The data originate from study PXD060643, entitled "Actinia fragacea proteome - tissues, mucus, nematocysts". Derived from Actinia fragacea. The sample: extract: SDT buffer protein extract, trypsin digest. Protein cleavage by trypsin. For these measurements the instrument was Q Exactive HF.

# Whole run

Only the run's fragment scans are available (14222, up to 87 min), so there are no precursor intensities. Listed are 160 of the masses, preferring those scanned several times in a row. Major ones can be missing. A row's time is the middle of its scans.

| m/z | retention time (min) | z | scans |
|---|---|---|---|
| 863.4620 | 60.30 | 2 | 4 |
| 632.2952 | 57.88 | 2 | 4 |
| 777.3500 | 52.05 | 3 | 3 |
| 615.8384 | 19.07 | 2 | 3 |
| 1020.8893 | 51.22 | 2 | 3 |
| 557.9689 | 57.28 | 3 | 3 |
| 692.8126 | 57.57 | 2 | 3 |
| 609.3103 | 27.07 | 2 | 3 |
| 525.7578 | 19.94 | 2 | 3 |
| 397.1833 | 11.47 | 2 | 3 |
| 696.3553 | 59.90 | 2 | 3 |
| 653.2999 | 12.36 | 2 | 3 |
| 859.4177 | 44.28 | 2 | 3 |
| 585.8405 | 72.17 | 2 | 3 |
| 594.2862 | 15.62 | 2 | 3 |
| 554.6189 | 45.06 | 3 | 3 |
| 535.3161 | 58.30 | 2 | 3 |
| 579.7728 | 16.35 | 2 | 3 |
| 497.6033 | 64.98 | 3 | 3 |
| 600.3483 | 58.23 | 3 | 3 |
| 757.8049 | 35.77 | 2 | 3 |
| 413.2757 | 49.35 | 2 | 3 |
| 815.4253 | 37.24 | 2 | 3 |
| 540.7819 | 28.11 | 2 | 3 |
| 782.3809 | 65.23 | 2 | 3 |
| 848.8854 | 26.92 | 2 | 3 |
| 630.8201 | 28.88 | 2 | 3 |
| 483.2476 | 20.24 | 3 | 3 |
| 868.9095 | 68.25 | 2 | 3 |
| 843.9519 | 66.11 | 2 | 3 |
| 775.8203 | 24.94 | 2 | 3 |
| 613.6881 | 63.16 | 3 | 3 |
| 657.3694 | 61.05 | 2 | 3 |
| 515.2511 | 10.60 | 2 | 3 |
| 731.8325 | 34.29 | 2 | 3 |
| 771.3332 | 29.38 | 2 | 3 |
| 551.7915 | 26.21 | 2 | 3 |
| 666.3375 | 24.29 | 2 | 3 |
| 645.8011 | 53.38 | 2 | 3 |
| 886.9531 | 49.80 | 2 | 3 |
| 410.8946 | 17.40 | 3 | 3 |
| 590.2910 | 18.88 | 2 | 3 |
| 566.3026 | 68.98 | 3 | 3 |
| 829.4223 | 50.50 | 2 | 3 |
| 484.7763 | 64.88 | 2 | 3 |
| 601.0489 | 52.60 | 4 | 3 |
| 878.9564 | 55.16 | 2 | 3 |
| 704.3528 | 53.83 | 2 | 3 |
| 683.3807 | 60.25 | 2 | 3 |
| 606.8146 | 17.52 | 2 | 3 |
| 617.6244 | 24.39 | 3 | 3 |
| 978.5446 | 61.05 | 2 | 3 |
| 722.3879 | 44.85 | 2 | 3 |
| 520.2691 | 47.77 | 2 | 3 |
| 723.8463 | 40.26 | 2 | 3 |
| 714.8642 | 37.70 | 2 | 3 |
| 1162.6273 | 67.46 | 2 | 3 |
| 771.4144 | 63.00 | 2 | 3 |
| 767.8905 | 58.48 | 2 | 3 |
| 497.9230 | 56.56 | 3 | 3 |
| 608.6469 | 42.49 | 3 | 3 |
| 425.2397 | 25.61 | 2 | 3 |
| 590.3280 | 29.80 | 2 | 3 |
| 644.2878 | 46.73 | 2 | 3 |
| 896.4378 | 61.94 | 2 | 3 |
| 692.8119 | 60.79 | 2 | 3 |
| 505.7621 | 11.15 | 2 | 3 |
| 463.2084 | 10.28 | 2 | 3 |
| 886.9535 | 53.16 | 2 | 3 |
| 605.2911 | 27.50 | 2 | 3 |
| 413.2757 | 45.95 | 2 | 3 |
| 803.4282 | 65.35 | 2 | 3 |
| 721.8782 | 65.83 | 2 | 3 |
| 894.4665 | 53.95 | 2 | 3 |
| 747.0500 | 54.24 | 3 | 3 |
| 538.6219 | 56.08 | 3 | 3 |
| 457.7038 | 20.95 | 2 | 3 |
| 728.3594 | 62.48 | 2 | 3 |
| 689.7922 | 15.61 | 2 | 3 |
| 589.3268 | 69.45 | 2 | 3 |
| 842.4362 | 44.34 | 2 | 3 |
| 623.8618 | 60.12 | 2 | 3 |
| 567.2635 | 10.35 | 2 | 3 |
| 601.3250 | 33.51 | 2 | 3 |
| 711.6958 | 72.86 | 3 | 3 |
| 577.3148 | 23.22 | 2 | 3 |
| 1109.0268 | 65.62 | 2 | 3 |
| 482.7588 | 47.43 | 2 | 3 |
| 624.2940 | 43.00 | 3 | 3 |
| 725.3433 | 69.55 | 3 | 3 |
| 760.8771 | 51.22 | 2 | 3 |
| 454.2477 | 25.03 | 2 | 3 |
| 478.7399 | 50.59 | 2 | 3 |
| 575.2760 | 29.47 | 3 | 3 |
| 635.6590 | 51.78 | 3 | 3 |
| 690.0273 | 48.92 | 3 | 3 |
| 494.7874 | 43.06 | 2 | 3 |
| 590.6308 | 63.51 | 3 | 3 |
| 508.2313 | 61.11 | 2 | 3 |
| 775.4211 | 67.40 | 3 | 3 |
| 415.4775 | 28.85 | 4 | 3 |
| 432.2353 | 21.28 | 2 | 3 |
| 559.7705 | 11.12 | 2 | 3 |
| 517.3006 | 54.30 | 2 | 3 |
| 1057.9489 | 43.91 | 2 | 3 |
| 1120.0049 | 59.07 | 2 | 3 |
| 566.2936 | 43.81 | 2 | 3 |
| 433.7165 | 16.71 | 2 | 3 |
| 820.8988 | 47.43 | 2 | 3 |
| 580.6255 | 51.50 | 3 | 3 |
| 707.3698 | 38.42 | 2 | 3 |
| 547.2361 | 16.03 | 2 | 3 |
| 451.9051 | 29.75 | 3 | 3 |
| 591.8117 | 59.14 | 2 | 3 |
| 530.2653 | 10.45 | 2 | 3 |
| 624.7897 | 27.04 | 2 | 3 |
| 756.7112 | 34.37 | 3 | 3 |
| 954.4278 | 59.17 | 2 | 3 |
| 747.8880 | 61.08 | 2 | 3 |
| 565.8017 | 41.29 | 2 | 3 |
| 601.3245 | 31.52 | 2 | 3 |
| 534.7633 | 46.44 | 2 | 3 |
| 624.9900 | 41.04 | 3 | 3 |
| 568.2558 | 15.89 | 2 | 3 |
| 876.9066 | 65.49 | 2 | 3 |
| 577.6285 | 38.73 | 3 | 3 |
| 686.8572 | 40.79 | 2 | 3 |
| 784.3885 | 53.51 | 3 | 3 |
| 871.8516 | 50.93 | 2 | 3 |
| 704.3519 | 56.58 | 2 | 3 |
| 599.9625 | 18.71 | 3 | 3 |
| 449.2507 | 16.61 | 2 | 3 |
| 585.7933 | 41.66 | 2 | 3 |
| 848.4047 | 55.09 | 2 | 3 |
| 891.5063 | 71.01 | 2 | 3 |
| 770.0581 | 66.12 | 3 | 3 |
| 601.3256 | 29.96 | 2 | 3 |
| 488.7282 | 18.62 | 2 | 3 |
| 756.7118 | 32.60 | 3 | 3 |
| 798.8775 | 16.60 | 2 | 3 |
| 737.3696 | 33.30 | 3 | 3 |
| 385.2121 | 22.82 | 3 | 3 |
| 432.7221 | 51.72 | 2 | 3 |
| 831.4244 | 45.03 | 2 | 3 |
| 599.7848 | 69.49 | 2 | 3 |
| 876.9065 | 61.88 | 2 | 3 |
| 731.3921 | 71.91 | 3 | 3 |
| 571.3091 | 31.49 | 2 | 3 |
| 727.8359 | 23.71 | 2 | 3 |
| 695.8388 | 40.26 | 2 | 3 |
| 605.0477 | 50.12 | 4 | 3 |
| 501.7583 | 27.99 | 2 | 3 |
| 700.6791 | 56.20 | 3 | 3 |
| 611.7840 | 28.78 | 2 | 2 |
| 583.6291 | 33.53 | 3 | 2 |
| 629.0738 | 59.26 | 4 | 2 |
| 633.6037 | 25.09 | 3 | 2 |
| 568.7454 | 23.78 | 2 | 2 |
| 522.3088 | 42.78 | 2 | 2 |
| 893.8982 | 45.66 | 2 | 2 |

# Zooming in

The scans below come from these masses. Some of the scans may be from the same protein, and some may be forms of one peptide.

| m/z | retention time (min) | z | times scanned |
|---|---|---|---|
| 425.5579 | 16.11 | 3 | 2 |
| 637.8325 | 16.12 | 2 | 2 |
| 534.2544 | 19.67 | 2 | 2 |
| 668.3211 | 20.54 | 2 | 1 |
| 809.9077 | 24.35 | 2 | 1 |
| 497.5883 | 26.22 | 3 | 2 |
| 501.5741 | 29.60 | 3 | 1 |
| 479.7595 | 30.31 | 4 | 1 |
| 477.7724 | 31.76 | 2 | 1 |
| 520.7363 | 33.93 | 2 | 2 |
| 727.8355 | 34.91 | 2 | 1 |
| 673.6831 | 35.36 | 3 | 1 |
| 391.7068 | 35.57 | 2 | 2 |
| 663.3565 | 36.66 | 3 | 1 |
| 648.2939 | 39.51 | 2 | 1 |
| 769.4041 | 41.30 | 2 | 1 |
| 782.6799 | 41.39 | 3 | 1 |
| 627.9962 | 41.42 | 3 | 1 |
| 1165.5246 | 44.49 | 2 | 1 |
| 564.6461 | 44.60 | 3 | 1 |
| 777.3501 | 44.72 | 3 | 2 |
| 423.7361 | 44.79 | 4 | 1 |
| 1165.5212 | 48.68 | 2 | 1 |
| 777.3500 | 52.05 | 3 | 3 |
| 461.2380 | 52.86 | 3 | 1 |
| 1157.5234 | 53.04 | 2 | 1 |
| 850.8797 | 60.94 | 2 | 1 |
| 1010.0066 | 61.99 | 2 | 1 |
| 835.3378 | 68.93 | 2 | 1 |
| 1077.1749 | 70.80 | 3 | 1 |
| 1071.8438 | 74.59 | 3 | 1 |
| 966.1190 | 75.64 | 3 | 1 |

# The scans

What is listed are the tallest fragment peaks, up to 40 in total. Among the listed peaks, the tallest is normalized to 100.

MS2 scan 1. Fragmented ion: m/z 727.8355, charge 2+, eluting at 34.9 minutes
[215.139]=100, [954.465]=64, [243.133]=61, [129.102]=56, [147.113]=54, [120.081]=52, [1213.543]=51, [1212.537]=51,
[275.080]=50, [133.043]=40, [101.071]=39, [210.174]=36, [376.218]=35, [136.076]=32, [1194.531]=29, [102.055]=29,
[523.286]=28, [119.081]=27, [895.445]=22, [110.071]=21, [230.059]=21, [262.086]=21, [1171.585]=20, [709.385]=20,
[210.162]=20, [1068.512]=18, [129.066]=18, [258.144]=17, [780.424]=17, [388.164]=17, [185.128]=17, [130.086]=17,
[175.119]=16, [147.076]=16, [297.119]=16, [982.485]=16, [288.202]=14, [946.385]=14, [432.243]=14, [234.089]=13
ID: LEDDSDASVFTQK (confidence 99%)
Assignments:
mz,ion
101.071,Q immonium
102.055,E immonium
120.081,F immonium
129.102,y1-H2O
130.086,y1-NH3
147.113,y1
215.139,a2
243.133,b2
258.144,y2-NH3
376.218,y3
523.286,y4
709.385,y6
780.424,y7
895.445,y8
982.485,y9
1194.531,y11-H2O
1212.537,y11
1213.543,y11 13C

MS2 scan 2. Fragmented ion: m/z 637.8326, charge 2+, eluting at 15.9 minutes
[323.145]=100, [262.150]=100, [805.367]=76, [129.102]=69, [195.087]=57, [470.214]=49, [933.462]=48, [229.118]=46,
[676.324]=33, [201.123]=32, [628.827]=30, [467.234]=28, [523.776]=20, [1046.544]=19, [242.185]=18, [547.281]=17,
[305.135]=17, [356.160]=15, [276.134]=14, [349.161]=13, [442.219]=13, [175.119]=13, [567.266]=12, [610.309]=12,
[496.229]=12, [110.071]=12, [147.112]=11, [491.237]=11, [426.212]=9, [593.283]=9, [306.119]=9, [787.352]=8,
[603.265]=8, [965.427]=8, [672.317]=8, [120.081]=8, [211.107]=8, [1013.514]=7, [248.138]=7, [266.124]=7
ID: EVIKEEAVDSR (confidence 99%)
Assignments:
mz,ion
175.119,y1
201.123,a2
211.107,b2-H2O
229.118,b2
242.185,int IK
262.150,y2
467.234,y8^2
523.776,y9^2
547.281,y5
628.827,precursor-H2O^2
676.324,y6
787.352,y7-H2O
805.367,y7
933.462,y8
1013.514,b9
1046.544,y9

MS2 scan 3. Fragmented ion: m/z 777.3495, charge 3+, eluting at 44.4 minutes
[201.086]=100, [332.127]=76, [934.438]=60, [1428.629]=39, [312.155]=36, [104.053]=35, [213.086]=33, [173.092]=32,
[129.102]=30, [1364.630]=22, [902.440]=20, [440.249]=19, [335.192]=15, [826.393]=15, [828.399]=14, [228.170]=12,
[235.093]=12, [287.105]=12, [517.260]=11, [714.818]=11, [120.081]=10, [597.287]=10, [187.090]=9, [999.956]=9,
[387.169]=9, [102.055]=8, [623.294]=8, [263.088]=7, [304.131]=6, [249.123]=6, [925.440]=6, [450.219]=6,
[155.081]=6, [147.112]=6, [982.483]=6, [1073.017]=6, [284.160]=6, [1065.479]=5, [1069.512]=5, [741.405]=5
ID: AEMMPDVKPDM[Oxidation]SGVTQFDSTK (confidence 99%)
Assignments:
mz,ion
102.055,E immonium
104.053,M immonium
120.081,F immonium
129.102,y1-H2O
147.112,y1
173.092,a2
201.086,b2
213.086,int PD
228.170,int VK
235.093,int MM-CO
263.088,int MM
304.131,a3
312.155,int PDV
332.127,b3
335.192,y3
440.249,int PDVK
450.219,y4
597.287,y5
714.818,y13^2
826.393,y7
828.399,y15^2
902.440,y17-CH4SO^2
925.440,y17-H2O^2
934.438,y17^2
982.483,y9
999.956,y18^2
1065.479,y19^2
1069.512,y10
1364.630,y13-CH4SO
1428.629,y13

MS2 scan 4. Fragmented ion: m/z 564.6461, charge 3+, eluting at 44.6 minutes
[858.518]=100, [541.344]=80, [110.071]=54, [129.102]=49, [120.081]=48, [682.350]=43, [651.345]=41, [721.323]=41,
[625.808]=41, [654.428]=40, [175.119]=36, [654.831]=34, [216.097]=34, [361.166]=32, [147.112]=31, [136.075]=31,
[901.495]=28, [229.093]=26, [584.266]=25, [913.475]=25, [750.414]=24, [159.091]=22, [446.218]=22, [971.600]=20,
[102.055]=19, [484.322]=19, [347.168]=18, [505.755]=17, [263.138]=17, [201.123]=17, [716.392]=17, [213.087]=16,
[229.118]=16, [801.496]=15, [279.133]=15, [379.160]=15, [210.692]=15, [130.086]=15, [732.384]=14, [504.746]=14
ID: KDQPDHLGFLGPVIR (confidence 99%)
Assignments:
mz,ion
110.071,H immonium
120.081,F immonium
175.119,y1
213.087,int PD
361.166,b6^2
446.218,b8^2
484.322,y4
541.344,y5
584.266,b5
654.428,y6
716.392,y13-NH3^2
721.323,b6
801.496,y7
858.518,y8
971.600,y9
Probable co-eluting peptide: TNYVFTIDR, charge 2, m/z 564.79; its peaks: b2 216.097, b3 379.160, y5 651.345, y6 750.414, y7 913.475

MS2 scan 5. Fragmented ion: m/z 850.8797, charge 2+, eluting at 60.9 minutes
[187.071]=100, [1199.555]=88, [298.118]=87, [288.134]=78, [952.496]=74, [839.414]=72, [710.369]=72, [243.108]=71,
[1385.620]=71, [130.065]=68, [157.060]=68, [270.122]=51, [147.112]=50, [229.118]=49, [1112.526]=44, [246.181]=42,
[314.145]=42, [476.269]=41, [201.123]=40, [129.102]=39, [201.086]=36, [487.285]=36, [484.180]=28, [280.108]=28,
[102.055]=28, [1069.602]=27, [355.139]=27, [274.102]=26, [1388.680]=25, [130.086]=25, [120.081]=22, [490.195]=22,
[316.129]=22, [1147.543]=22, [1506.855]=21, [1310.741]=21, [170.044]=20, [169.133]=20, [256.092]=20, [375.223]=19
ID: EWGESC[Carbamidomethyl]LESFTEVK (confidence 99%)
Assignments:
mz,ion
102.055,a1
120.081,F immonium
129.102,y1-H2O
130.086,y1-NH3
147.112,y1
187.071,int GE
201.123,int EV-CO
229.118,int EV
246.181,y2
256.092,int GES-H2O
274.102,int GES
288.134,a2
298.118,b2-H2O
316.129,b2
355.139,b3-H2O
375.223,y3
476.269,y4
484.180,b4-H2O
490.195,int ESC[Carbamidomethyl]L
710.369,y6
839.414,y7
952.496,y8
1112.526,y9
1199.555,y10
1385.620,y12

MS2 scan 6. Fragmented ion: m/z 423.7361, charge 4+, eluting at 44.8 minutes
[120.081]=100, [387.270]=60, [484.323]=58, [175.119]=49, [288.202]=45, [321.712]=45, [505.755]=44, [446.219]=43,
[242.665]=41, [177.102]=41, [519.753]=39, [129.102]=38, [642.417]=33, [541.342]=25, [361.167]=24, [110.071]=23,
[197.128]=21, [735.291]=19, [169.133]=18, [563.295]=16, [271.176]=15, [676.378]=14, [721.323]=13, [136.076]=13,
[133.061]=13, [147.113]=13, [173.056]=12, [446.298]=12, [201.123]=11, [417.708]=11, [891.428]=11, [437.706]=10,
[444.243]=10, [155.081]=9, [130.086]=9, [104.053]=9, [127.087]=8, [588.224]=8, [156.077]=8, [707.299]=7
The same neutral mass as scan 4, in a different charge state and at about the same time. Recurring here: scan 4's b6, b6^2, b8^2, y1, y4 and y5.
ID: KDQPDHLGFLGPVIR (confidence 99%)
Assignments:
mz,ion
110.071,H immonium
120.081,F immonium
127.087,int GP-CO
155.081,int GP
169.133,int PV-CO
175.119,y1
197.128,int PV
242.665,y4^2
271.176,y5^2
288.202,y2
361.167,b6^2
387.270,y3
417.708,b7^2
437.706,b8-NH3^2
446.219,b8^2
484.323,y4
519.753,b9^2
541.342,y5
721.323,b6
891.428,b8

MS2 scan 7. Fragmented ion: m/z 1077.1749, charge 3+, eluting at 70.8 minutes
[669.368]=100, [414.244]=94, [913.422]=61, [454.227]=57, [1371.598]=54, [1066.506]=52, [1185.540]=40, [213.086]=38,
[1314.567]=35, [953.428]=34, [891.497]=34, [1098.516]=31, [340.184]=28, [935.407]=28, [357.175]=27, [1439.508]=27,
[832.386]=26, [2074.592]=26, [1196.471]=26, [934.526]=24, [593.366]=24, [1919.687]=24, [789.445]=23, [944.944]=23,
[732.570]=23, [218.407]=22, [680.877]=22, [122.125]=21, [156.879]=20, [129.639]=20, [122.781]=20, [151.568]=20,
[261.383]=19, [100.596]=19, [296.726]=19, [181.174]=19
ID: AVEYLM[Oxidation]TEIPEIPDLQGESGEDQPSAPAAR (confidence 90%)
Assignments:
mz,ion
340.184,int EIP
357.175,int DLQ
414.244,y4
454.227,int PDLQ
669.368,y7
935.407,b8-H2O
953.428,b8
1066.506,b9
1098.516,y11
1185.540,y12
1314.567,y13
1371.598,y14

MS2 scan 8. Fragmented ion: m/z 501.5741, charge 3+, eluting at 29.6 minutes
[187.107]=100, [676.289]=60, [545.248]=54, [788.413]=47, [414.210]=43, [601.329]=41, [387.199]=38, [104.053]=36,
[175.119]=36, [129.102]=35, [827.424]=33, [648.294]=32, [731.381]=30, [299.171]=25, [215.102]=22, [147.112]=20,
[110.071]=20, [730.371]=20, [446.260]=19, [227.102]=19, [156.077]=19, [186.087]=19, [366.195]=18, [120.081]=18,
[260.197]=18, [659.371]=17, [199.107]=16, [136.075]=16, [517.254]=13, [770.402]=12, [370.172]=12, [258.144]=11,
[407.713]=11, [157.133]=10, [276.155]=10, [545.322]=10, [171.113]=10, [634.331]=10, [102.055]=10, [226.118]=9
ID: RQEMMPETLPDR (confidence 99%)
Assignments:
mz,ion
102.055,E immonium
104.053,M immonium
175.119,y1
370.172,y3-NH3
387.199,y3
414.210,b3
517.254,a4
545.248,b4
601.329,y5
648.294,a5
676.289,b5
730.371,y6
827.424,y7

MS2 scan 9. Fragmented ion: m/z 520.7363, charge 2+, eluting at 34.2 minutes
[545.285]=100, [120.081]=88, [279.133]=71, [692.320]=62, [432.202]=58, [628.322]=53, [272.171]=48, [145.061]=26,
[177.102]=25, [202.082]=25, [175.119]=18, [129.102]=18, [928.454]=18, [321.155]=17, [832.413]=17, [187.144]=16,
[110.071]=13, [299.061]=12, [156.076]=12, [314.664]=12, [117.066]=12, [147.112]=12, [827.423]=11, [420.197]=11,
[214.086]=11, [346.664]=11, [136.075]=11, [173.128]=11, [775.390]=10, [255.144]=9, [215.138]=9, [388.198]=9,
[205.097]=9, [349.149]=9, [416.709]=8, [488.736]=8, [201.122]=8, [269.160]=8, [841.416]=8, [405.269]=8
ID: no peptide assigned

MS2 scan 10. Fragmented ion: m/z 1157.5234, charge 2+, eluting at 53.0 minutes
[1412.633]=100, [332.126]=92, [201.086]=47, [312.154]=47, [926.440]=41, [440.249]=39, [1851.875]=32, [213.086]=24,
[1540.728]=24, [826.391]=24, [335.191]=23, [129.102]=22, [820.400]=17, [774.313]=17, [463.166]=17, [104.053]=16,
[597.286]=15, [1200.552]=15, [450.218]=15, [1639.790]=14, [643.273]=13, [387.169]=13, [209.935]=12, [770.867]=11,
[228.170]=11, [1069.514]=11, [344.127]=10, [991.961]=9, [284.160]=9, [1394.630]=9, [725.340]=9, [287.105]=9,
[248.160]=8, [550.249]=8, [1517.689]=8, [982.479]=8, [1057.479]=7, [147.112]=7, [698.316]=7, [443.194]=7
Compared with scan 3, this peptide measures about 15.99 Da lighter. Recurring here: scan 3's b3, y1, y3, y4, y5, y7, y9 and y10. Shifted by that mass, divided by the ion's charge: scan 3's y13 to 1412.633, y15^2 to 820.400, y17^2 to 926.440, y18^2 to 991.961, y19^2 to 1057.479.
ID: AEMMPDVKPDMSGVTQFDSTK (confidence 99%)
Assignments:
mz,ion
104.053,M immonium
129.102,y1-H2O
147.112,y1
201.086,b2
213.086,int PD
228.170,int VK
248.160,y2
312.154,int PDV
332.126,b3
335.191,y3
344.127,int MPD
440.249,int PDVK
443.194,int MPDV
450.218,y4
463.166,b4
597.286,y5
725.340,y6
770.867,y14^2
774.313,b7
820.400,y15^2
826.391,y7
926.440,y17^2
982.479,y9
991.961,y18^2
1057.479,y19^2
1069.514,y10
1200.552,y11
1394.630,y13-H2O
1412.633,y13
1540.728,y14
1639.790,y15
1851.875,y17

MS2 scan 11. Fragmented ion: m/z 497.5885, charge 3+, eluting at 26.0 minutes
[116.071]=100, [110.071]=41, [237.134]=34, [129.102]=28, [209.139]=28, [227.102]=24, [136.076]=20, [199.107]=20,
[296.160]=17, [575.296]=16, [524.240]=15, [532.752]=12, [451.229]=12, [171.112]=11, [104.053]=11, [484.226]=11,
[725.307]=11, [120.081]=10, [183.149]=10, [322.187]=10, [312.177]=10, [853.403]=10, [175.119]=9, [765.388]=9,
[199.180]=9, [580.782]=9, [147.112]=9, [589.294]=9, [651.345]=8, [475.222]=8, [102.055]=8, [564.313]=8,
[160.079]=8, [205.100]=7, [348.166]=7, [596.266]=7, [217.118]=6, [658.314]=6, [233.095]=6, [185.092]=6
ID: HVETEEKNPLPTP (confidence 99%)
Assignments:
mz,ion
102.055,E immonium
110.071,H immonium
116.071,y1
199.107,y2-H2O
209.139,a2
217.118,y2
237.134,b2
296.160,y3-H2O
348.166,b3-H2O
475.222,b8-H2O^2
484.226,b8^2
524.240,b9-NH3^2
532.752,b9^2
580.782,b10-NH3^2
589.294,b10^2
596.266,b5
725.307,b6
853.403,b7

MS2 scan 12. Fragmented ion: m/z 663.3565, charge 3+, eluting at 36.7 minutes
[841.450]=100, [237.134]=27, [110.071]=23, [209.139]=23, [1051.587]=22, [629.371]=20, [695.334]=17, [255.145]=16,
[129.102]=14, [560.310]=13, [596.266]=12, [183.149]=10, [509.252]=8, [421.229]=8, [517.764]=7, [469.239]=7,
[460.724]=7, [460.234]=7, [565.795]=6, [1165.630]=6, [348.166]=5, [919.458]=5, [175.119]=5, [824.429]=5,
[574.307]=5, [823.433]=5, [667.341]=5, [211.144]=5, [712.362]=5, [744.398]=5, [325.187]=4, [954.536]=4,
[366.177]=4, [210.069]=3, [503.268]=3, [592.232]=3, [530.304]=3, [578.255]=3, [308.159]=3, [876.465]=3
ID: HVETEVKNPLPDVQNIR (confidence 99%)
Assignments:
mz,ion
110.071,H immonium
175.119,y1
183.149,int PL-CO
209.139,a2
211.144,int PL
237.134,b2
325.187,int NPL
366.177,b3
421.229,y7^2
460.234,b8-H2O^2
460.724,b8-NH3^2
469.239,b8^2
509.252,b9-NH3^2
517.764,b9^2
530.304,y4
565.795,b10-NH3^2
574.307,b10^2
578.255,b5-H2O
596.266,b5
629.371,y5
667.341,a6
695.334,b6
744.398,y6
823.433,b7
824.429,y7-NH3
841.450,y7
876.465,y15^2
919.458,b8-H2O
954.536,y8
1051.587,y9
1165.630,y10

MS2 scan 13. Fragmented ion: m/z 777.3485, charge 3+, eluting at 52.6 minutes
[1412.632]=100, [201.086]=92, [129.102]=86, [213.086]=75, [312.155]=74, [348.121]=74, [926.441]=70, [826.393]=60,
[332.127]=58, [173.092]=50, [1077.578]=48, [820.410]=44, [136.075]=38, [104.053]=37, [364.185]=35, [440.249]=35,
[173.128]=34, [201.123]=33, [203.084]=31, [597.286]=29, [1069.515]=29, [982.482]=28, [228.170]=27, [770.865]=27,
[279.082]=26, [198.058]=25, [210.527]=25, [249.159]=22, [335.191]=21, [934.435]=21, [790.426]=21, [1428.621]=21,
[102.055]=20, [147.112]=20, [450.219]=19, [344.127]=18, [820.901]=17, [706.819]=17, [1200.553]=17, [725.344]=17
The same precursor as scan 3, but 8 min later. A modification may sit on another residue here, which would move the fragments between the two sites. Shared peaks include scan 3's b2, y1, y3, y4, y5, y7, y9 and y10.
ID: AEM[Oxidation]MPDVKPDMSGVTQFDSTK (confidence 50%) or AEMM[Oxidation]PDVKPDMSGVTQFDSTK (confidence 45%)
Positional isomers that this scan does not fully resolve.
Assignments (first sequence):
mz,ion
102.055,E immonium
104.053,M immonium
129.102,y1-H2O
147.112,y1
173.092,a2
173.128,int VT-CO
201.086,b2
201.123,int VT
213.086,int PD
228.170,int VK
279.082,int M[Oxidation]M
312.155,int PDV
335.191,y3
344.127,int MPD
348.121,b3
440.249,int PDVK
450.219,y4
597.286,y5
706.819,y13^2
725.344,y6
770.865,y14^2
826.393,y7
926.441,y17^2
982.482,y9
1069.515,y10
1200.553,y11
1412.632,y13

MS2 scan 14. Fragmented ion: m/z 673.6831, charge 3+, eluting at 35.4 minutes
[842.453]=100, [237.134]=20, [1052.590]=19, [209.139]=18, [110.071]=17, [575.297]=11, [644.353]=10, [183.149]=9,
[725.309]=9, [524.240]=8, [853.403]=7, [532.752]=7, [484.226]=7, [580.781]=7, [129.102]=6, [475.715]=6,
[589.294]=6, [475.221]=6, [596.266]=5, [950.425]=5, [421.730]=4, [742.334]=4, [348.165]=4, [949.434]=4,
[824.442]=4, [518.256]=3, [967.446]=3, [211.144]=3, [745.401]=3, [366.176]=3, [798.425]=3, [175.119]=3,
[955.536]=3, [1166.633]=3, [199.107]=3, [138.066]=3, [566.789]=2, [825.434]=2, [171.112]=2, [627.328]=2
Relative to scan 11, this peptide measures about 528.28 Da heavier. The peaks in common include scan 11's b2, b5, b6, b7, b8^2, b9^2 and b10^2. Shifted by that mass: that scan's y1 to 644.353 (y5 here), y2 to 745.401 (y6 here).
ID: HVETEEKNPLPTPQMLR (confidence 99%)
Assignments:
mz,ion
110.071,H immonium
171.112,int PT-CO
175.119,y1
183.149,int PL-CO
199.107,int PT
209.139,a2
211.144,int PL
237.134,b2
348.165,b3-H2O
366.176,b3
421.730,y7^2
475.221,b8-H2O^2
475.715,b8-NH3^2
484.226,b8^2
524.240,b9-NH3^2
532.752,b9^2
580.781,b10-NH3^2
589.294,b10^2
596.266,b5
627.328,y5-NH3
644.353,y5
725.309,b6
745.401,y6
824.442,y7-H2O
825.434,y7-NH3
842.453,y7
853.403,b7
949.434,b8-H2O
950.425,b8-NH3
955.536,y8
967.446,b8
1052.590,y9
1166.633,y10

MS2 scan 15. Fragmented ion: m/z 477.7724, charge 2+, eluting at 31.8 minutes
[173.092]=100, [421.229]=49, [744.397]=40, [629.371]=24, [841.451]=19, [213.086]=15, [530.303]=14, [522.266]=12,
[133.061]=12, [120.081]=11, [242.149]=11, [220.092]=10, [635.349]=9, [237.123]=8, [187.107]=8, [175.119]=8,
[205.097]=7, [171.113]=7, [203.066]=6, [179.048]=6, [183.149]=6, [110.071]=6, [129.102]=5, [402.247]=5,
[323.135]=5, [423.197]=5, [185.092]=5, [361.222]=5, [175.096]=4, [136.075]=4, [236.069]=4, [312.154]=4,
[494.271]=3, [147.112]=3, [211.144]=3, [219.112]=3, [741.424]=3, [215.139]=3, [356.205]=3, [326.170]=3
Relative to scan 12, this peptide measures about 1033.52 Da lighter. The peaks in common include that scan's y1, y4, y5, y6, y7 and y7^2.
ID: LPDVQNIR (confidence 99%)
Assignments:
mz,ion
175.119,y1
183.149,a2
211.144,b2
312.154,int PDV
326.170,b3
402.247,y3
421.229,y7^2
530.303,y4
629.371,y5
744.397,y6
841.451,y7

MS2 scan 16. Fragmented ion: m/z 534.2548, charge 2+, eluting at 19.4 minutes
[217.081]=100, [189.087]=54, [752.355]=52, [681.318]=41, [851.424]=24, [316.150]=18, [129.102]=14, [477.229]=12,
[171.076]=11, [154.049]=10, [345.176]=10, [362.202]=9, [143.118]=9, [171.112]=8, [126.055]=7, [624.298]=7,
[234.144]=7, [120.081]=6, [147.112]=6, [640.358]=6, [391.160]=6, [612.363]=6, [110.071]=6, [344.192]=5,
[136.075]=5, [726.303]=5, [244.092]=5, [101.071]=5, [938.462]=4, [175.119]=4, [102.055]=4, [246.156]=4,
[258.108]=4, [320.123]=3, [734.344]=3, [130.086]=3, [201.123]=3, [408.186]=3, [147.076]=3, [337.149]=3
ID: SEVAGFDQSK (confidence 99%)
Assignments:
mz,ion
101.071,Q immonium
102.055,E immonium
120.081,F immonium
129.102,y1-H2O
130.086,y1-NH3
143.118,int VA-CO
147.112,y1
171.112,int VA
189.087,a2
217.081,b2
234.144,y2
244.092,int DQ
316.150,b3
320.123,int GFD
344.192,y3-H2O
345.176,y3-NH3
362.202,y3
391.160,int FDQ
477.229,y4
624.298,y5
681.318,y6
734.344,y7-H2O
752.355,y7
851.424,y8

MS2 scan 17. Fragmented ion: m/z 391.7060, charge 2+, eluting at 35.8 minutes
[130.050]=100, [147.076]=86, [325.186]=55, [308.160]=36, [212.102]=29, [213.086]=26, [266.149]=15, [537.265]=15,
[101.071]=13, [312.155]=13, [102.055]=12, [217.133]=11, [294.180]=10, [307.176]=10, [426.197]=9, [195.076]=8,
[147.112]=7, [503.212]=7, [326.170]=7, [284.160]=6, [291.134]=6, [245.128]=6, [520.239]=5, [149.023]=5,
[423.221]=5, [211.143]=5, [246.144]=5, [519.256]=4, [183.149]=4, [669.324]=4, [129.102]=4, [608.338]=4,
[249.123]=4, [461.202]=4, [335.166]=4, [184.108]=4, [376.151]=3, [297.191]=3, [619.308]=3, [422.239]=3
ID: NPLPDVQ (confidence 98%)
Assignments:
mz,ion
101.071,Q immonium
130.050,y1-NH3
147.076,y1
183.149,int PL-CO
184.108,a2
195.076,b2-NH3
211.143,int PL
212.102,b2
213.086,int PD
246.144,y2
297.191,a3
307.176,b3-H2O
308.160,b3-NH3
312.155,int PDV
325.186,b3
326.170,int LPD
422.239,b4
423.221,int PLPD
519.256,b5-H2O
520.239,b5-NH3
537.265,b5
619.308,b6-NH3

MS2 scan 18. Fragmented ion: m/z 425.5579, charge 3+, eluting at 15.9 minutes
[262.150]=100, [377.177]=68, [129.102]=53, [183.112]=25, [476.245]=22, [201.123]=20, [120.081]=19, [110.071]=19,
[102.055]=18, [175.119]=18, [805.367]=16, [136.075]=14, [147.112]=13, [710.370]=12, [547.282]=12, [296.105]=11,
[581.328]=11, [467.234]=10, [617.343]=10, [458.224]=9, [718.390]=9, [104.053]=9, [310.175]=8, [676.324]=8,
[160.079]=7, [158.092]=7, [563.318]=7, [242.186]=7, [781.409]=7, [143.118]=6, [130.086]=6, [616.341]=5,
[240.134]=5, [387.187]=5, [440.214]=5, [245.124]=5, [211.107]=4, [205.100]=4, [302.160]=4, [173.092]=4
The same neutral mass as scan 2, at another charge and at about the same time. The peaks in common include that scan's y1, y2, y5, y6, y7 and y8^2.
ID: EVIKEEAVDSR (confidence 99%)
Assignments:
mz,ion
102.055,a1
158.092,y1-NH3
175.119,y1
201.123,a2
211.107,b2-H2O
242.186,int IK
245.124,y2-NH3
262.150,y2
377.177,y3
387.187,int KEE
458.224,int KEEA
467.234,y8^2
476.245,y4
547.282,y5
581.328,b5-H2O
676.324,y6
710.370,b6-H2O
781.409,b7-H2O
805.367,y7

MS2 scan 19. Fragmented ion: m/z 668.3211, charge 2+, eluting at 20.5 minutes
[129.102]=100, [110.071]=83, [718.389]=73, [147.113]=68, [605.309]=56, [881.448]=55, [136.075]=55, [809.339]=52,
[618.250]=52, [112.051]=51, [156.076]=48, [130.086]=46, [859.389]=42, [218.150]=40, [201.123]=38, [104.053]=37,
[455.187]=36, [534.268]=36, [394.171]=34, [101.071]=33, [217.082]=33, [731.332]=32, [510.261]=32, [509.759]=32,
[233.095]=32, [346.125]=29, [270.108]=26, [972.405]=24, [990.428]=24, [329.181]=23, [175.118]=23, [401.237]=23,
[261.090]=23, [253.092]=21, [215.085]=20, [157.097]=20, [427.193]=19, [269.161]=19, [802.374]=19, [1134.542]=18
ID: TTDHYLAGMQAK (confidence 99%)
Assignments:
mz,ion
101.071,Q immonium
104.053,M immonium
110.071,H immonium
129.102,y1-H2O
130.086,y1-NH3
136.075,Y immonium
147.113,y1
201.123,y2-NH3
217.082,int TD
218.150,y2
253.092,int DH
329.181,y3-NH3
427.193,a4
455.187,b4
509.759,y9^2
510.261,y9^2 13C
534.268,y5
605.309,y6
618.250,b5
718.389,y7
731.332,b6
802.374,b7
859.389,b8
881.448,y8
990.428,b9

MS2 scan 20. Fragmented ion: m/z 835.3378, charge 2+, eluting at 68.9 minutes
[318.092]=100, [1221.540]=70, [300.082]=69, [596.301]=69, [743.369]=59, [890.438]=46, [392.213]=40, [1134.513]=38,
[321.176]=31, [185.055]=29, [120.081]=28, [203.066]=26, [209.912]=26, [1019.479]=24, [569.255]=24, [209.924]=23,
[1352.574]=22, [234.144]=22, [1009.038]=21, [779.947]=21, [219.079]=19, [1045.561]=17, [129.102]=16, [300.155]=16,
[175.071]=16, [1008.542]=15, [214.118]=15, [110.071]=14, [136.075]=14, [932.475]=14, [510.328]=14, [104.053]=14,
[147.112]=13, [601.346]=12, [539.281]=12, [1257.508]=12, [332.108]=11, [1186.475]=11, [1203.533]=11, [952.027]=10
ID: DSDMSDEFFGFASSK (confidence 99%)
Assignments:
mz,ion
104.053,M immonium
120.081,F immonium
129.102,y1-H2O
147.112,y1
175.071,a2
185.055,b2-H2O
203.066,b2
219.079,int MS
234.144,y2
300.082,b3-H2O
318.092,b3
321.176,y3
332.108,int SDE
392.213,y4
539.281,y5
596.301,y6
743.369,y7
890.438,y8
1019.479,y9
1134.513,y10
1203.533,y11-H2O
1221.540,y11
1352.574,y12

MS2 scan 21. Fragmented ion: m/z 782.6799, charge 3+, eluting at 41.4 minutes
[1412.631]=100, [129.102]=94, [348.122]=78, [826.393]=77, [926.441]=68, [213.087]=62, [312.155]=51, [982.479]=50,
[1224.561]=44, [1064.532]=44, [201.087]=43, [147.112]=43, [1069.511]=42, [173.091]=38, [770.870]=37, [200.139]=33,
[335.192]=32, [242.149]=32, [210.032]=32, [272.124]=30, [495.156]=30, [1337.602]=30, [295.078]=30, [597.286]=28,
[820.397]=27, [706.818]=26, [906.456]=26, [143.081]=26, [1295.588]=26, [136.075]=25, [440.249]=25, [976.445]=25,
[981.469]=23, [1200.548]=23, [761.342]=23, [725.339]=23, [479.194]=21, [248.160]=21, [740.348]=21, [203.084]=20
Relative to scan 3, the neutral mass is about 15.99 Da heavier. The peaks in common include scan 3's b2, y1, y3, y5, y7, y9 and y10. Shifted by that mass: that scan's b3 to 348.122.
ID: AEM[Oxidation]M[Oxidation]PDVKPDMSGVTQFDSTK (confidence 99%)
Assignments:
mz,ion
129.102,y1-H2O
147.112,y1
173.091,a2
201.087,b2
213.087,int PD
248.160,y2
295.078,int M[Oxidation]M[Oxidation]
312.155,int PDV
335.192,y3
348.122,b3
440.249,int PDVK
495.156,b4
597.286,y5
706.818,y13^2
725.339,y6
761.342,precursor-CH4SO^3
770.870,y14^2
820.397,y15^2
826.393,y7
926.441,y17^2
982.479,y9
1069.511,y10
1200.548,y11
1412.631,y13

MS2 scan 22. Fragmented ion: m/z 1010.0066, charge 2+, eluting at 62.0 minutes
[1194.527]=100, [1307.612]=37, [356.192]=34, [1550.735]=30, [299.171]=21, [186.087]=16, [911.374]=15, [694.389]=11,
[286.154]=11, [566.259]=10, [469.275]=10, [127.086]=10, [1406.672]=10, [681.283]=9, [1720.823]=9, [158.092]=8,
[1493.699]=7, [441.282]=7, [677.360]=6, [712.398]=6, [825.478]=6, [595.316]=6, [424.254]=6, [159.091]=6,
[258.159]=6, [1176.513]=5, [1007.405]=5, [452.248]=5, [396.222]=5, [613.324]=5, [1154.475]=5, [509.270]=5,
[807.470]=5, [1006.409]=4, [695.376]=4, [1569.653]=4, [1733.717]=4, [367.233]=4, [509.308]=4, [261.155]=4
ID: NALGIGSVRPSITEDATCSK (confidence 60%) or NALGIGSVPRSITEDATCSK (confidence 30%)
Two adjacent residues could be the other way round.
Assignments (first sequence):
mz,ion
158.092,a2
186.087,b2
299.171,b3
356.192,b4
441.282,a5
452.248,b5-NH3
469.275,b5
509.270,b6-NH3
595.316,b7-H2O
613.324,b7
694.389,b8-H2O
695.376,b8-NH3
712.398,b8
1307.612,y12
1406.672,y13
1493.699,y14
1550.735,y15
1720.823,y17

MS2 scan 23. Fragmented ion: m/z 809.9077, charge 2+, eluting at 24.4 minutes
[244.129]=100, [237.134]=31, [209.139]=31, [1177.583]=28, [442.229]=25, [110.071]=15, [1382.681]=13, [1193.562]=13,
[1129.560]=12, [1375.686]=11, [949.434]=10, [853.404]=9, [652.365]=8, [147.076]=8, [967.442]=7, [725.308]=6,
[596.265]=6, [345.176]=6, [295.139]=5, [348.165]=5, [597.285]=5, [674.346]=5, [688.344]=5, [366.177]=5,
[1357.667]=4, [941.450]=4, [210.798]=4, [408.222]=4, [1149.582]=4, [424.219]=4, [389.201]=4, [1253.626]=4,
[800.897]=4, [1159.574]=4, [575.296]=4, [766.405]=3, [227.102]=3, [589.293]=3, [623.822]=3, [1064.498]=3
Against scan 11, this peptide measures about 128.06 Da heavier. Shared peaks include that scan's b2, b5, b6, b7 and b10^2. Moved by the same mass: scan 11's y1 to 244.129 (y2 here), y2 to 345.176 (y3 here).
ID: HVETEEKNPLPTPQ (confidence 99%)
Assignments:
mz,ion
110.071,H immonium
147.076,y1
209.139,a2
227.102,y2-NH3
237.134,b2
244.129,y2
345.176,y3
348.165,b3-H2O
366.177,b3
424.219,y4-H2O
442.229,y4
589.293,b10^2
596.265,b5
652.365,y6
688.344,b12^2
725.308,b6
766.405,y7
800.897,precursor-H2O^2
853.404,b7
949.434,b8-H2O
967.442,b8
1064.498,b9
1149.582,a10
1159.574,b10-H2O
1177.583,b10
1253.626,y11
1357.667,b12-H2O
1375.686,b12
1382.681,y12

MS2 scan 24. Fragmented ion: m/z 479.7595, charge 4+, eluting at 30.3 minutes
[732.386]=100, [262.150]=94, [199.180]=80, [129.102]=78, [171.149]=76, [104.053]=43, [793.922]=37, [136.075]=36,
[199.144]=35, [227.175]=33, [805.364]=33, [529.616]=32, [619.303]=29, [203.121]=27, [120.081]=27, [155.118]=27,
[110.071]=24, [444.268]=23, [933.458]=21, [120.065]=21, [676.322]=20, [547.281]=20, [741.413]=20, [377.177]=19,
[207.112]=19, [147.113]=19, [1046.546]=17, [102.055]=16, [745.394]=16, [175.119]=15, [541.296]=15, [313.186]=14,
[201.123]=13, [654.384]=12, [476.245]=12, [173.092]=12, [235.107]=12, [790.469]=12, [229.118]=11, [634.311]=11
Compared with scan 18, this peptide measures about 641.36 Da heavier. Recurring here: scan 18's y1, y2, y3, y4, y5, y6 and y7.
ID: VVMPSKEVIKEEAVDSR (confidence 99%)
Assignments:
mz,ion
102.055,E immonium
104.053,M immonium
171.149,a2
175.119,y1
199.144,b2
201.123,int EV-CO
229.118,int EV
262.150,y2
313.186,int PSK
377.177,y3
476.245,y4
529.616,y14^3
541.296,int PSKEV
547.281,y5
654.384,int PSKEVI
676.322,y6
745.394,y13^2
793.922,y14^2
805.364,y7
933.458,y8
1046.546,y9

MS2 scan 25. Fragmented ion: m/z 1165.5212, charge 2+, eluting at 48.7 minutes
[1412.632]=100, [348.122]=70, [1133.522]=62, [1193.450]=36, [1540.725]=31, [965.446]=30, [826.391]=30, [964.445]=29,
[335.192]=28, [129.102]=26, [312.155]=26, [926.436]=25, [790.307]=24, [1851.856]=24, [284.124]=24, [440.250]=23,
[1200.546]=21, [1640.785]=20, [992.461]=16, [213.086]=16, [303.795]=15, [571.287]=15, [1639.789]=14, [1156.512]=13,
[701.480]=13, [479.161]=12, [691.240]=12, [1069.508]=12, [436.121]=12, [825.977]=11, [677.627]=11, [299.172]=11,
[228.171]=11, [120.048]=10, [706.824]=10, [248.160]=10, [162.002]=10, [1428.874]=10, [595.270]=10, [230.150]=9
Same neutral mass as scan 3, in a different charge state, but 4 min later. A modification may sit on another residue here, which would move the fragments between the two sites. Recurring here: scan 3's y3, y7 and y10.
ID: AEM[Oxidation]MPDVKPDMSGVTQFDSTK (confidence 98%)
Assignments:
mz,ion
129.102,y1-H2O
213.086,int PD
228.171,int VK
230.150,y2-H2O
248.160,y2
284.124,b3-CH4SO
312.155,int PDV
335.192,y3
348.122,b3
440.250,int PDVK
479.161,b4
691.240,b6
706.824,y13^2
790.307,b7
826.391,y7
926.436,y17^2
965.446,y9-NH3
1069.508,y10
1133.522,precursor-CH4SO^2
1156.512,precursor-H2O^2
1200.546,y11
1412.632,y13
1540.725,y14
1639.789,y15
1640.785,y15 13C
1851.856,y17

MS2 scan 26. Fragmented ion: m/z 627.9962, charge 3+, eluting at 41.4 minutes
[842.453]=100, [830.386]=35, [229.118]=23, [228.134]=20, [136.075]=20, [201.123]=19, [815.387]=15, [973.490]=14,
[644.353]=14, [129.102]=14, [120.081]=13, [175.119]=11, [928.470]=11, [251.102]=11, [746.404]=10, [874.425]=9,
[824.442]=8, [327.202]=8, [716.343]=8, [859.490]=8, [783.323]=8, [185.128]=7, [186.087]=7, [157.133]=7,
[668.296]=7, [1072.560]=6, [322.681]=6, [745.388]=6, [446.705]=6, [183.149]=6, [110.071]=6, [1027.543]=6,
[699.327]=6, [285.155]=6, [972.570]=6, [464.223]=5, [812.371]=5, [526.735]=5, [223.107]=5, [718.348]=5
Relative to scan 14, the neutral mass is about 137.06 Da lighter. Shared peaks include scan 14's y1, y5 and y7. Moved by the same mass, divided by the ion's charge: scan 14's b3 to 229.118 (b2 here), b7 to 716.343 (b6 here), b8 to 830.386 (b7 here), b9^2 to 464.223 (b8^2 here).
ID: VETEEKNPLPTPQMLR (confidence 99%)
Assignments:
mz,ion
175.119,y1
201.123,a2
229.118,b2
322.681,y5^2
464.223,b8^2
644.353,y5
716.343,b6
812.371,b7-H2O
824.442,y7-H2O
830.386,b7
842.453,y7

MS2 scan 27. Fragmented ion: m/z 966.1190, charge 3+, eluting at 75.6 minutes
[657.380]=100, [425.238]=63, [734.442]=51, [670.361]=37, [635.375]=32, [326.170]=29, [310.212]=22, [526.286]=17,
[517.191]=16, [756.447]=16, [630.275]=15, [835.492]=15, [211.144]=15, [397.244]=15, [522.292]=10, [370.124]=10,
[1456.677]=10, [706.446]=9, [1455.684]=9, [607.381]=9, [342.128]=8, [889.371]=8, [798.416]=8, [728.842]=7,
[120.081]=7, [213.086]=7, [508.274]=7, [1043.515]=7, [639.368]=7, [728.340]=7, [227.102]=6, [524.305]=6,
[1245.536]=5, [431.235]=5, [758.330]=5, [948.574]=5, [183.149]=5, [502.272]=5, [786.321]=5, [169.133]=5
ID: [Gln->pyro-Glu]-QEEFIQMLNEPVPEDASSAQPAAAQGR (confidence 90%)
Assignments:
mz,ion
120.081,F immonium
213.086,a2
326.170,int EPV
342.128,a3
370.124,b3
431.235,y4
502.272,y5
517.191,b4
630.275,b5
670.361,y7
728.340,y15^2
728.842,y15^2 13C
758.330,b6
798.416,y8
889.371,b7
1043.515,y11
1245.536,b10
1455.684,y15
1456.677,y15 13C

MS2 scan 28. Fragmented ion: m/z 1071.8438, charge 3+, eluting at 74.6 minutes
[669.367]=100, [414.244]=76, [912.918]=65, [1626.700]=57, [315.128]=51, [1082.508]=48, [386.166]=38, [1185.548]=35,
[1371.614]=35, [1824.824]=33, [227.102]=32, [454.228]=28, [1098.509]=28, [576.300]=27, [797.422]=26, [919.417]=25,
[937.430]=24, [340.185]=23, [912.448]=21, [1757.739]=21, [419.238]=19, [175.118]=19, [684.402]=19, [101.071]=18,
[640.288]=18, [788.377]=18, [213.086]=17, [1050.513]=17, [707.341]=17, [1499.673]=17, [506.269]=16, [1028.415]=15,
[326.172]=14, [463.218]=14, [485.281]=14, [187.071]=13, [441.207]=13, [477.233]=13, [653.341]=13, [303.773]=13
Relative to scan 7, the neutral mass is about 15.99 Da lighter. Recurring here: scan 7's y4, y7, y11, y12 and y14. Shifted by that mass: that scan's b8 to 937.430, b9 to 1050.513.
ID: AVEYLMTEIPEIPDLQGESGEDQPSAPAAR (confidence 99%)
Assignments:
mz,ion
101.071,Q immonium
175.118,y1
187.071,int GE
213.086,int PD
227.102,int PE
315.128,int QGE
326.172,int IPD
340.185,int EIP
414.244,y4
454.228,int PDLQ
463.218,b4
485.281,y5
576.300,b5
640.288,int PDLQGE
669.367,y7
707.341,b6
797.422,y8
912.448,y9
912.918,y18^2
919.417,b8-H2O
937.430,b8
1050.513,b9
1082.508,y21^2
1098.509,y11
1185.548,y12
1371.614,y14
1499.673,y15
1824.824,y18

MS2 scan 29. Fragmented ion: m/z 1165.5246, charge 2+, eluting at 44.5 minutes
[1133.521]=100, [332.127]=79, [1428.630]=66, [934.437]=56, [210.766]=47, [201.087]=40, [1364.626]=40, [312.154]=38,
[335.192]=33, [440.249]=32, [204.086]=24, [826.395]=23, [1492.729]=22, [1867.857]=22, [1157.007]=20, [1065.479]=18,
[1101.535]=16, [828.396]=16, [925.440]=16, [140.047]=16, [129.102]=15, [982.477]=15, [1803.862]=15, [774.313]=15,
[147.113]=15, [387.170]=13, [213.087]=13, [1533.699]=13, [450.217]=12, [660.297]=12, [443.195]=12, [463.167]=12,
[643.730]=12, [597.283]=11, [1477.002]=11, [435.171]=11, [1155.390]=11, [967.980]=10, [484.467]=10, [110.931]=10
The same neutral mass as scan 3, in a different charge state and at about the same time. Recurring here: scan 3's y4, y5, y7, y9, y13, y15^2, y17^2 and y19^2.
ID: AEMMPDVKPDM[Oxidation]SGVTQFDSTK (confidence 99%)
Assignments:
mz,ion
129.102,y1-H2O
147.113,y1
201.087,b2
213.087,int PD
312.154,int PDV
332.127,b3
335.192,y3
435.171,a4
440.249,int PDVK
443.195,int MPDV
450.217,y4
463.167,b4
597.283,y5
774.313,b7
826.395,y7
828.396,y15^2
925.440,y17-H2O^2
934.437,y17^2
982.477,y9
1065.479,y19^2
1133.521,precursor-CH4SO^2
1157.007,precursor-NH3^2
1364.626,y13-CH4SO
1428.630,y13
1492.729,y14-CH4SO
1803.862,y17-CH4SO
1867.857,y17

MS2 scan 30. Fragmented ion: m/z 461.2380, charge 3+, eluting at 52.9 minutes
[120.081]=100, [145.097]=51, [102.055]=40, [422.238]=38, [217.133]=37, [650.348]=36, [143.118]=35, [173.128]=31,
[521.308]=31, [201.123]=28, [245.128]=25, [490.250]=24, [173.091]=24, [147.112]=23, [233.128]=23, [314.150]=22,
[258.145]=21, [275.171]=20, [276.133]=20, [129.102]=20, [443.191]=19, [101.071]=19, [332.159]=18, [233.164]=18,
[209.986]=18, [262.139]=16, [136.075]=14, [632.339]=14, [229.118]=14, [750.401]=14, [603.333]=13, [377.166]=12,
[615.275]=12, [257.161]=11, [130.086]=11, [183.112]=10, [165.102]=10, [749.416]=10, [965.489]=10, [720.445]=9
ID: TAPFSEVEVFQK (confidence 99%)
Assignments:
mz,ion
101.071,Q immonium
102.055,E immonium
120.081,F immonium
129.102,y1-H2O
130.086,y1-NH3
145.097,a2
147.112,y1
173.091,b2
201.123,int EV-CO
217.133,int PF-CO
229.118,int EV
245.128,int PF
257.161,y2-H2O
258.145,y2-NH3
275.171,y2
276.133,int FQ
314.150,int PFS-H2O
332.159,int PFS
422.238,y3
521.308,y4
615.275,b6-H2O
632.339,y5-H2O
650.348,y5
749.416,y6
965.489,y8

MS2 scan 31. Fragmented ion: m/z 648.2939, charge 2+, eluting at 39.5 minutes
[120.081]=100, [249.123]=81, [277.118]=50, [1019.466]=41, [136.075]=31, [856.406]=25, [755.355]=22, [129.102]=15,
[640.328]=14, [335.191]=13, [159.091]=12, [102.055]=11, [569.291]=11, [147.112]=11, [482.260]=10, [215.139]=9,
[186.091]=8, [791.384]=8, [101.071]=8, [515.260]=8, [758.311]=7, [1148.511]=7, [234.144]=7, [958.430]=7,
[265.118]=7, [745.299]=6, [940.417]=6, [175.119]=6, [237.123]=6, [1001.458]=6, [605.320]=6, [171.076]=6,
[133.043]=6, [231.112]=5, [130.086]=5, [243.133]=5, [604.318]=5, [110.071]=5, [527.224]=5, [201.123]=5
ID: FEYTDASFTSK (confidence 99%)
Assignments:
mz,ion
102.055,E immonium
120.081,F immonium
129.102,y1-H2O
130.086,y1-NH3
136.075,Y immonium
147.112,y1
234.144,y2
237.123,int YT-CO
249.123,a2
265.118,int YT
277.118,b2
335.191,y3
482.260,y4
569.291,y5
640.328,y6
755.355,y7
856.406,y8
1001.458,y9-H2O
1019.466,y9
1148.511,y10

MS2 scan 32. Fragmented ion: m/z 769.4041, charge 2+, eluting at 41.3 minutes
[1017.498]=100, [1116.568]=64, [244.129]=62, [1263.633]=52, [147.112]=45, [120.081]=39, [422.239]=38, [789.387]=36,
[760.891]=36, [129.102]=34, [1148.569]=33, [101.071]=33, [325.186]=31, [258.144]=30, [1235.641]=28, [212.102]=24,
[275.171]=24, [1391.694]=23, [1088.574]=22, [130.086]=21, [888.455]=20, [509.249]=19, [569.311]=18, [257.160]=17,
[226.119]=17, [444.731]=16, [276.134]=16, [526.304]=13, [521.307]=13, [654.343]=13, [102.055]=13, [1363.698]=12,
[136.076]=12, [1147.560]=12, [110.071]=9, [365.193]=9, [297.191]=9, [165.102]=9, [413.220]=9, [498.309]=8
Compared with scan 30, this peptide measures about 156.10 Da heavier. The peaks in common include scan 30's y1, y2, y3 and y4.
ID: RTAPFSEVEVFQK (confidence 99%)
Assignments:
mz,ion
101.071,Q immonium
102.055,E immonium
120.081,F immonium
129.102,y1-H2O
130.086,y1-NH3
147.112,y1
257.160,y2-H2O
258.144,y2-NH3
275.171,y2
276.134,int FQ
422.239,y3
444.731,b8^2
509.249,b9^2
521.307,y4
760.891,precursor-NH3^2
789.387,b7
888.455,b8
1017.498,b9
1088.574,a10
1116.568,b10
1235.641,a11
1263.633,b11
1363.698,y12-H2O
1391.694,b12

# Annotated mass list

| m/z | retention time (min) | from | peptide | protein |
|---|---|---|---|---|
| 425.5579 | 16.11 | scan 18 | EVIKEEAVDSR | Microtubule-associated protein futsch-like (A0A6P8ICI1) |
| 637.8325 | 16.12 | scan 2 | EVIKEEAVDSR | Microtubule-associated protein futsch-like (A0A6P8ICI1) |
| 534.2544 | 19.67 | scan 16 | SEVAGFDQSK | Microtubule-associated protein futsch-like (A0A6P8ICI1) |
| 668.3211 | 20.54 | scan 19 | TTDHYLAGMQAK | Hephaestin-like protein isoform X1 (A0A6P8J5W3) |
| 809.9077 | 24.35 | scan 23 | HVETEEKNPLPTPQ | Microtubule-associated protein futsch-like (A0A6P8ICI1) |
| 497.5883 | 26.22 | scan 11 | HVETEEKNPLPTP | Microtubule-associated protein futsch-like (A0A6P8ICI1) |
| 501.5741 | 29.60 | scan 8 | RQEMMPETLPDR | Microtubule-associated protein futsch-like (A0A6P8ICI1) |
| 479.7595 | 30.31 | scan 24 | VVMPSKEVIKEEAVDSR | Microtubule-associated protein futsch-like (A0A6P8ICI1) |
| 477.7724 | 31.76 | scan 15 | LPDVQNIR | Microtubule-associated protein futsch-like (A0A6P8ICI1) |
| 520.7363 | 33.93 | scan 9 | unassigned | - |
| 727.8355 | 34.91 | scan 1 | LEDDSDASVFTQK | Hephaestin-like protein isoform X1 (A0A6P8J5W3) |
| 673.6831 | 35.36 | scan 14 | HVETEEKNPLPTPQMLR | Microtubule-associated protein futsch-like (A0A6P8ICI1) |
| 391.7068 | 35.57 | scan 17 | NPLPDVQ | Microtubule-associated protein futsch-like (A0A6P8ICI1) |
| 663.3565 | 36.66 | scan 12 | HVETEVKNPLPDVQNIR | Microtubule-associated protein futsch-like (A0A6P8ICI1) |
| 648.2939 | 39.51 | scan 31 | FEYTDASFTSK | Hephaestin-like protein isoform X1 (A0A6P8J5W3) |
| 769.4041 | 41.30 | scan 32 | RTAPFSEVEVFQK | Microtubule-associated protein futsch-like (A0A6P8ICI1) |
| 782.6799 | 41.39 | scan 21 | AEM[Oxidation]M[Oxidation]PDVKPDMSGVTQFDSTK | Microtubule-associated protein futsch-like (A0A6P8ICI1) |
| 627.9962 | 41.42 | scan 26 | VETEEKNPLPTPQMLR | Microtubule-associated protein futsch-like (A0A6P8ICI1) |
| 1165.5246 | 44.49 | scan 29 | AEMMPDVKPDM[Oxidation]SGVTQFDSTK | Microtubule-associated protein futsch-like (A0A6P8ICI1) |
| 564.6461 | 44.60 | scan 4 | KDQPDHLGFLGPVIR | Hephaestin-like protein isoform X1 (A0A6P8J5W3) |
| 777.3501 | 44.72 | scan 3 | AEMMPDVKPDM[Oxidation]SGVTQFDSTK | Microtubule-associated protein futsch-like (A0A6P8ICI1) |
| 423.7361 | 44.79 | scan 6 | KDQPDHLGFLGPVIR | Hephaestin-like protein isoform X1 (A0A6P8J5W3) |
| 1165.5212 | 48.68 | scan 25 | AEM[Oxidation]MPDVKPDMSGVTQFDSTK | Microtubule-associated protein futsch-like (A0A6P8ICI1) |
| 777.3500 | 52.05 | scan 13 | AEM[Oxidation]MPDVKPDMSGVTQFDSTK (site uncertain) | Microtubule-associated protein futsch-like (A0A6P8ICI1) |
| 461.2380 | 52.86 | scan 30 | TAPFSEVEVFQK | Microtubule-associated protein futsch-like (A0A6P8ICI1) |
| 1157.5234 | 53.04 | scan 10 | AEMMPDVKPDMSGVTQFDSTK | Microtubule-associated protein futsch-like (A0A6P8ICI1) |
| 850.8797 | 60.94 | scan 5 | EWGESC[Carbamidomethyl]LESFTEVK | Retinal dehydrogenase 1-like (A0A6P8HH62) |
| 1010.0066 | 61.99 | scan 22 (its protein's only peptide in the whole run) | NALGIGSVRPSITEDATCSK (uncertain) | Testin-like (A0A6P8IHD7), if the peptide is right (rests on one peptide) |
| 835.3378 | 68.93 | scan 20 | DSDMSDEFFGFASSK | WASH complex subunit 2-like (A0A6P8HXF4) |
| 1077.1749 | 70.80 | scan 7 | AVEYLM[Oxidation]TEIPEIPDLQGESGEDQPSAPAAR | UV excision repair protein RAD23 (A0A6P8I2V1) |
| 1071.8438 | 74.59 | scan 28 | AVEYLMTEIPEIPDLQGESGEDQPSAPAAR | UV excision repair protein RAD23 (A0A6P8I2V1) |
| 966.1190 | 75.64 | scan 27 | [Gln->pyro-Glu]-QEEFIQMLNEPVPEDASSAQPAAAQGR | UV excision repair protein RAD23 (A0A6P8I2V1) |

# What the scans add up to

- Scans 1, 4, 6, 19 and 31: 4 peptides of Hephaestin-like protein isoform X1 (LOC116308768, A0A6P8J5W3, Actinia tenebrosa). These scans cover residues 59-71, 444-469 and 713-724 of its 1123 residues.
- Scans 2, 3, 8, 10, 11, 12, 13, 14, 15, 16, 17, 18, 21, 23, 24, 25, 26, 29, 30 and 32: 14 peptides of Microtubule-associated protein futsch-like (LOC116298974, A0A6P8ICI1, Actinia tenebrosa). These scans cover residues 81-93, 98-135, 145-161, 174-190, 202-211 and 266-277 of its 348 residues.
- Scans 7, 27 and 28: 2 peptides of UV excision repair protein RAD23 (LOC116298505, A0A6P8I2V1, Actinia tenebrosa). These scans cover residues 211-240 and 296-322 of its 397 residues.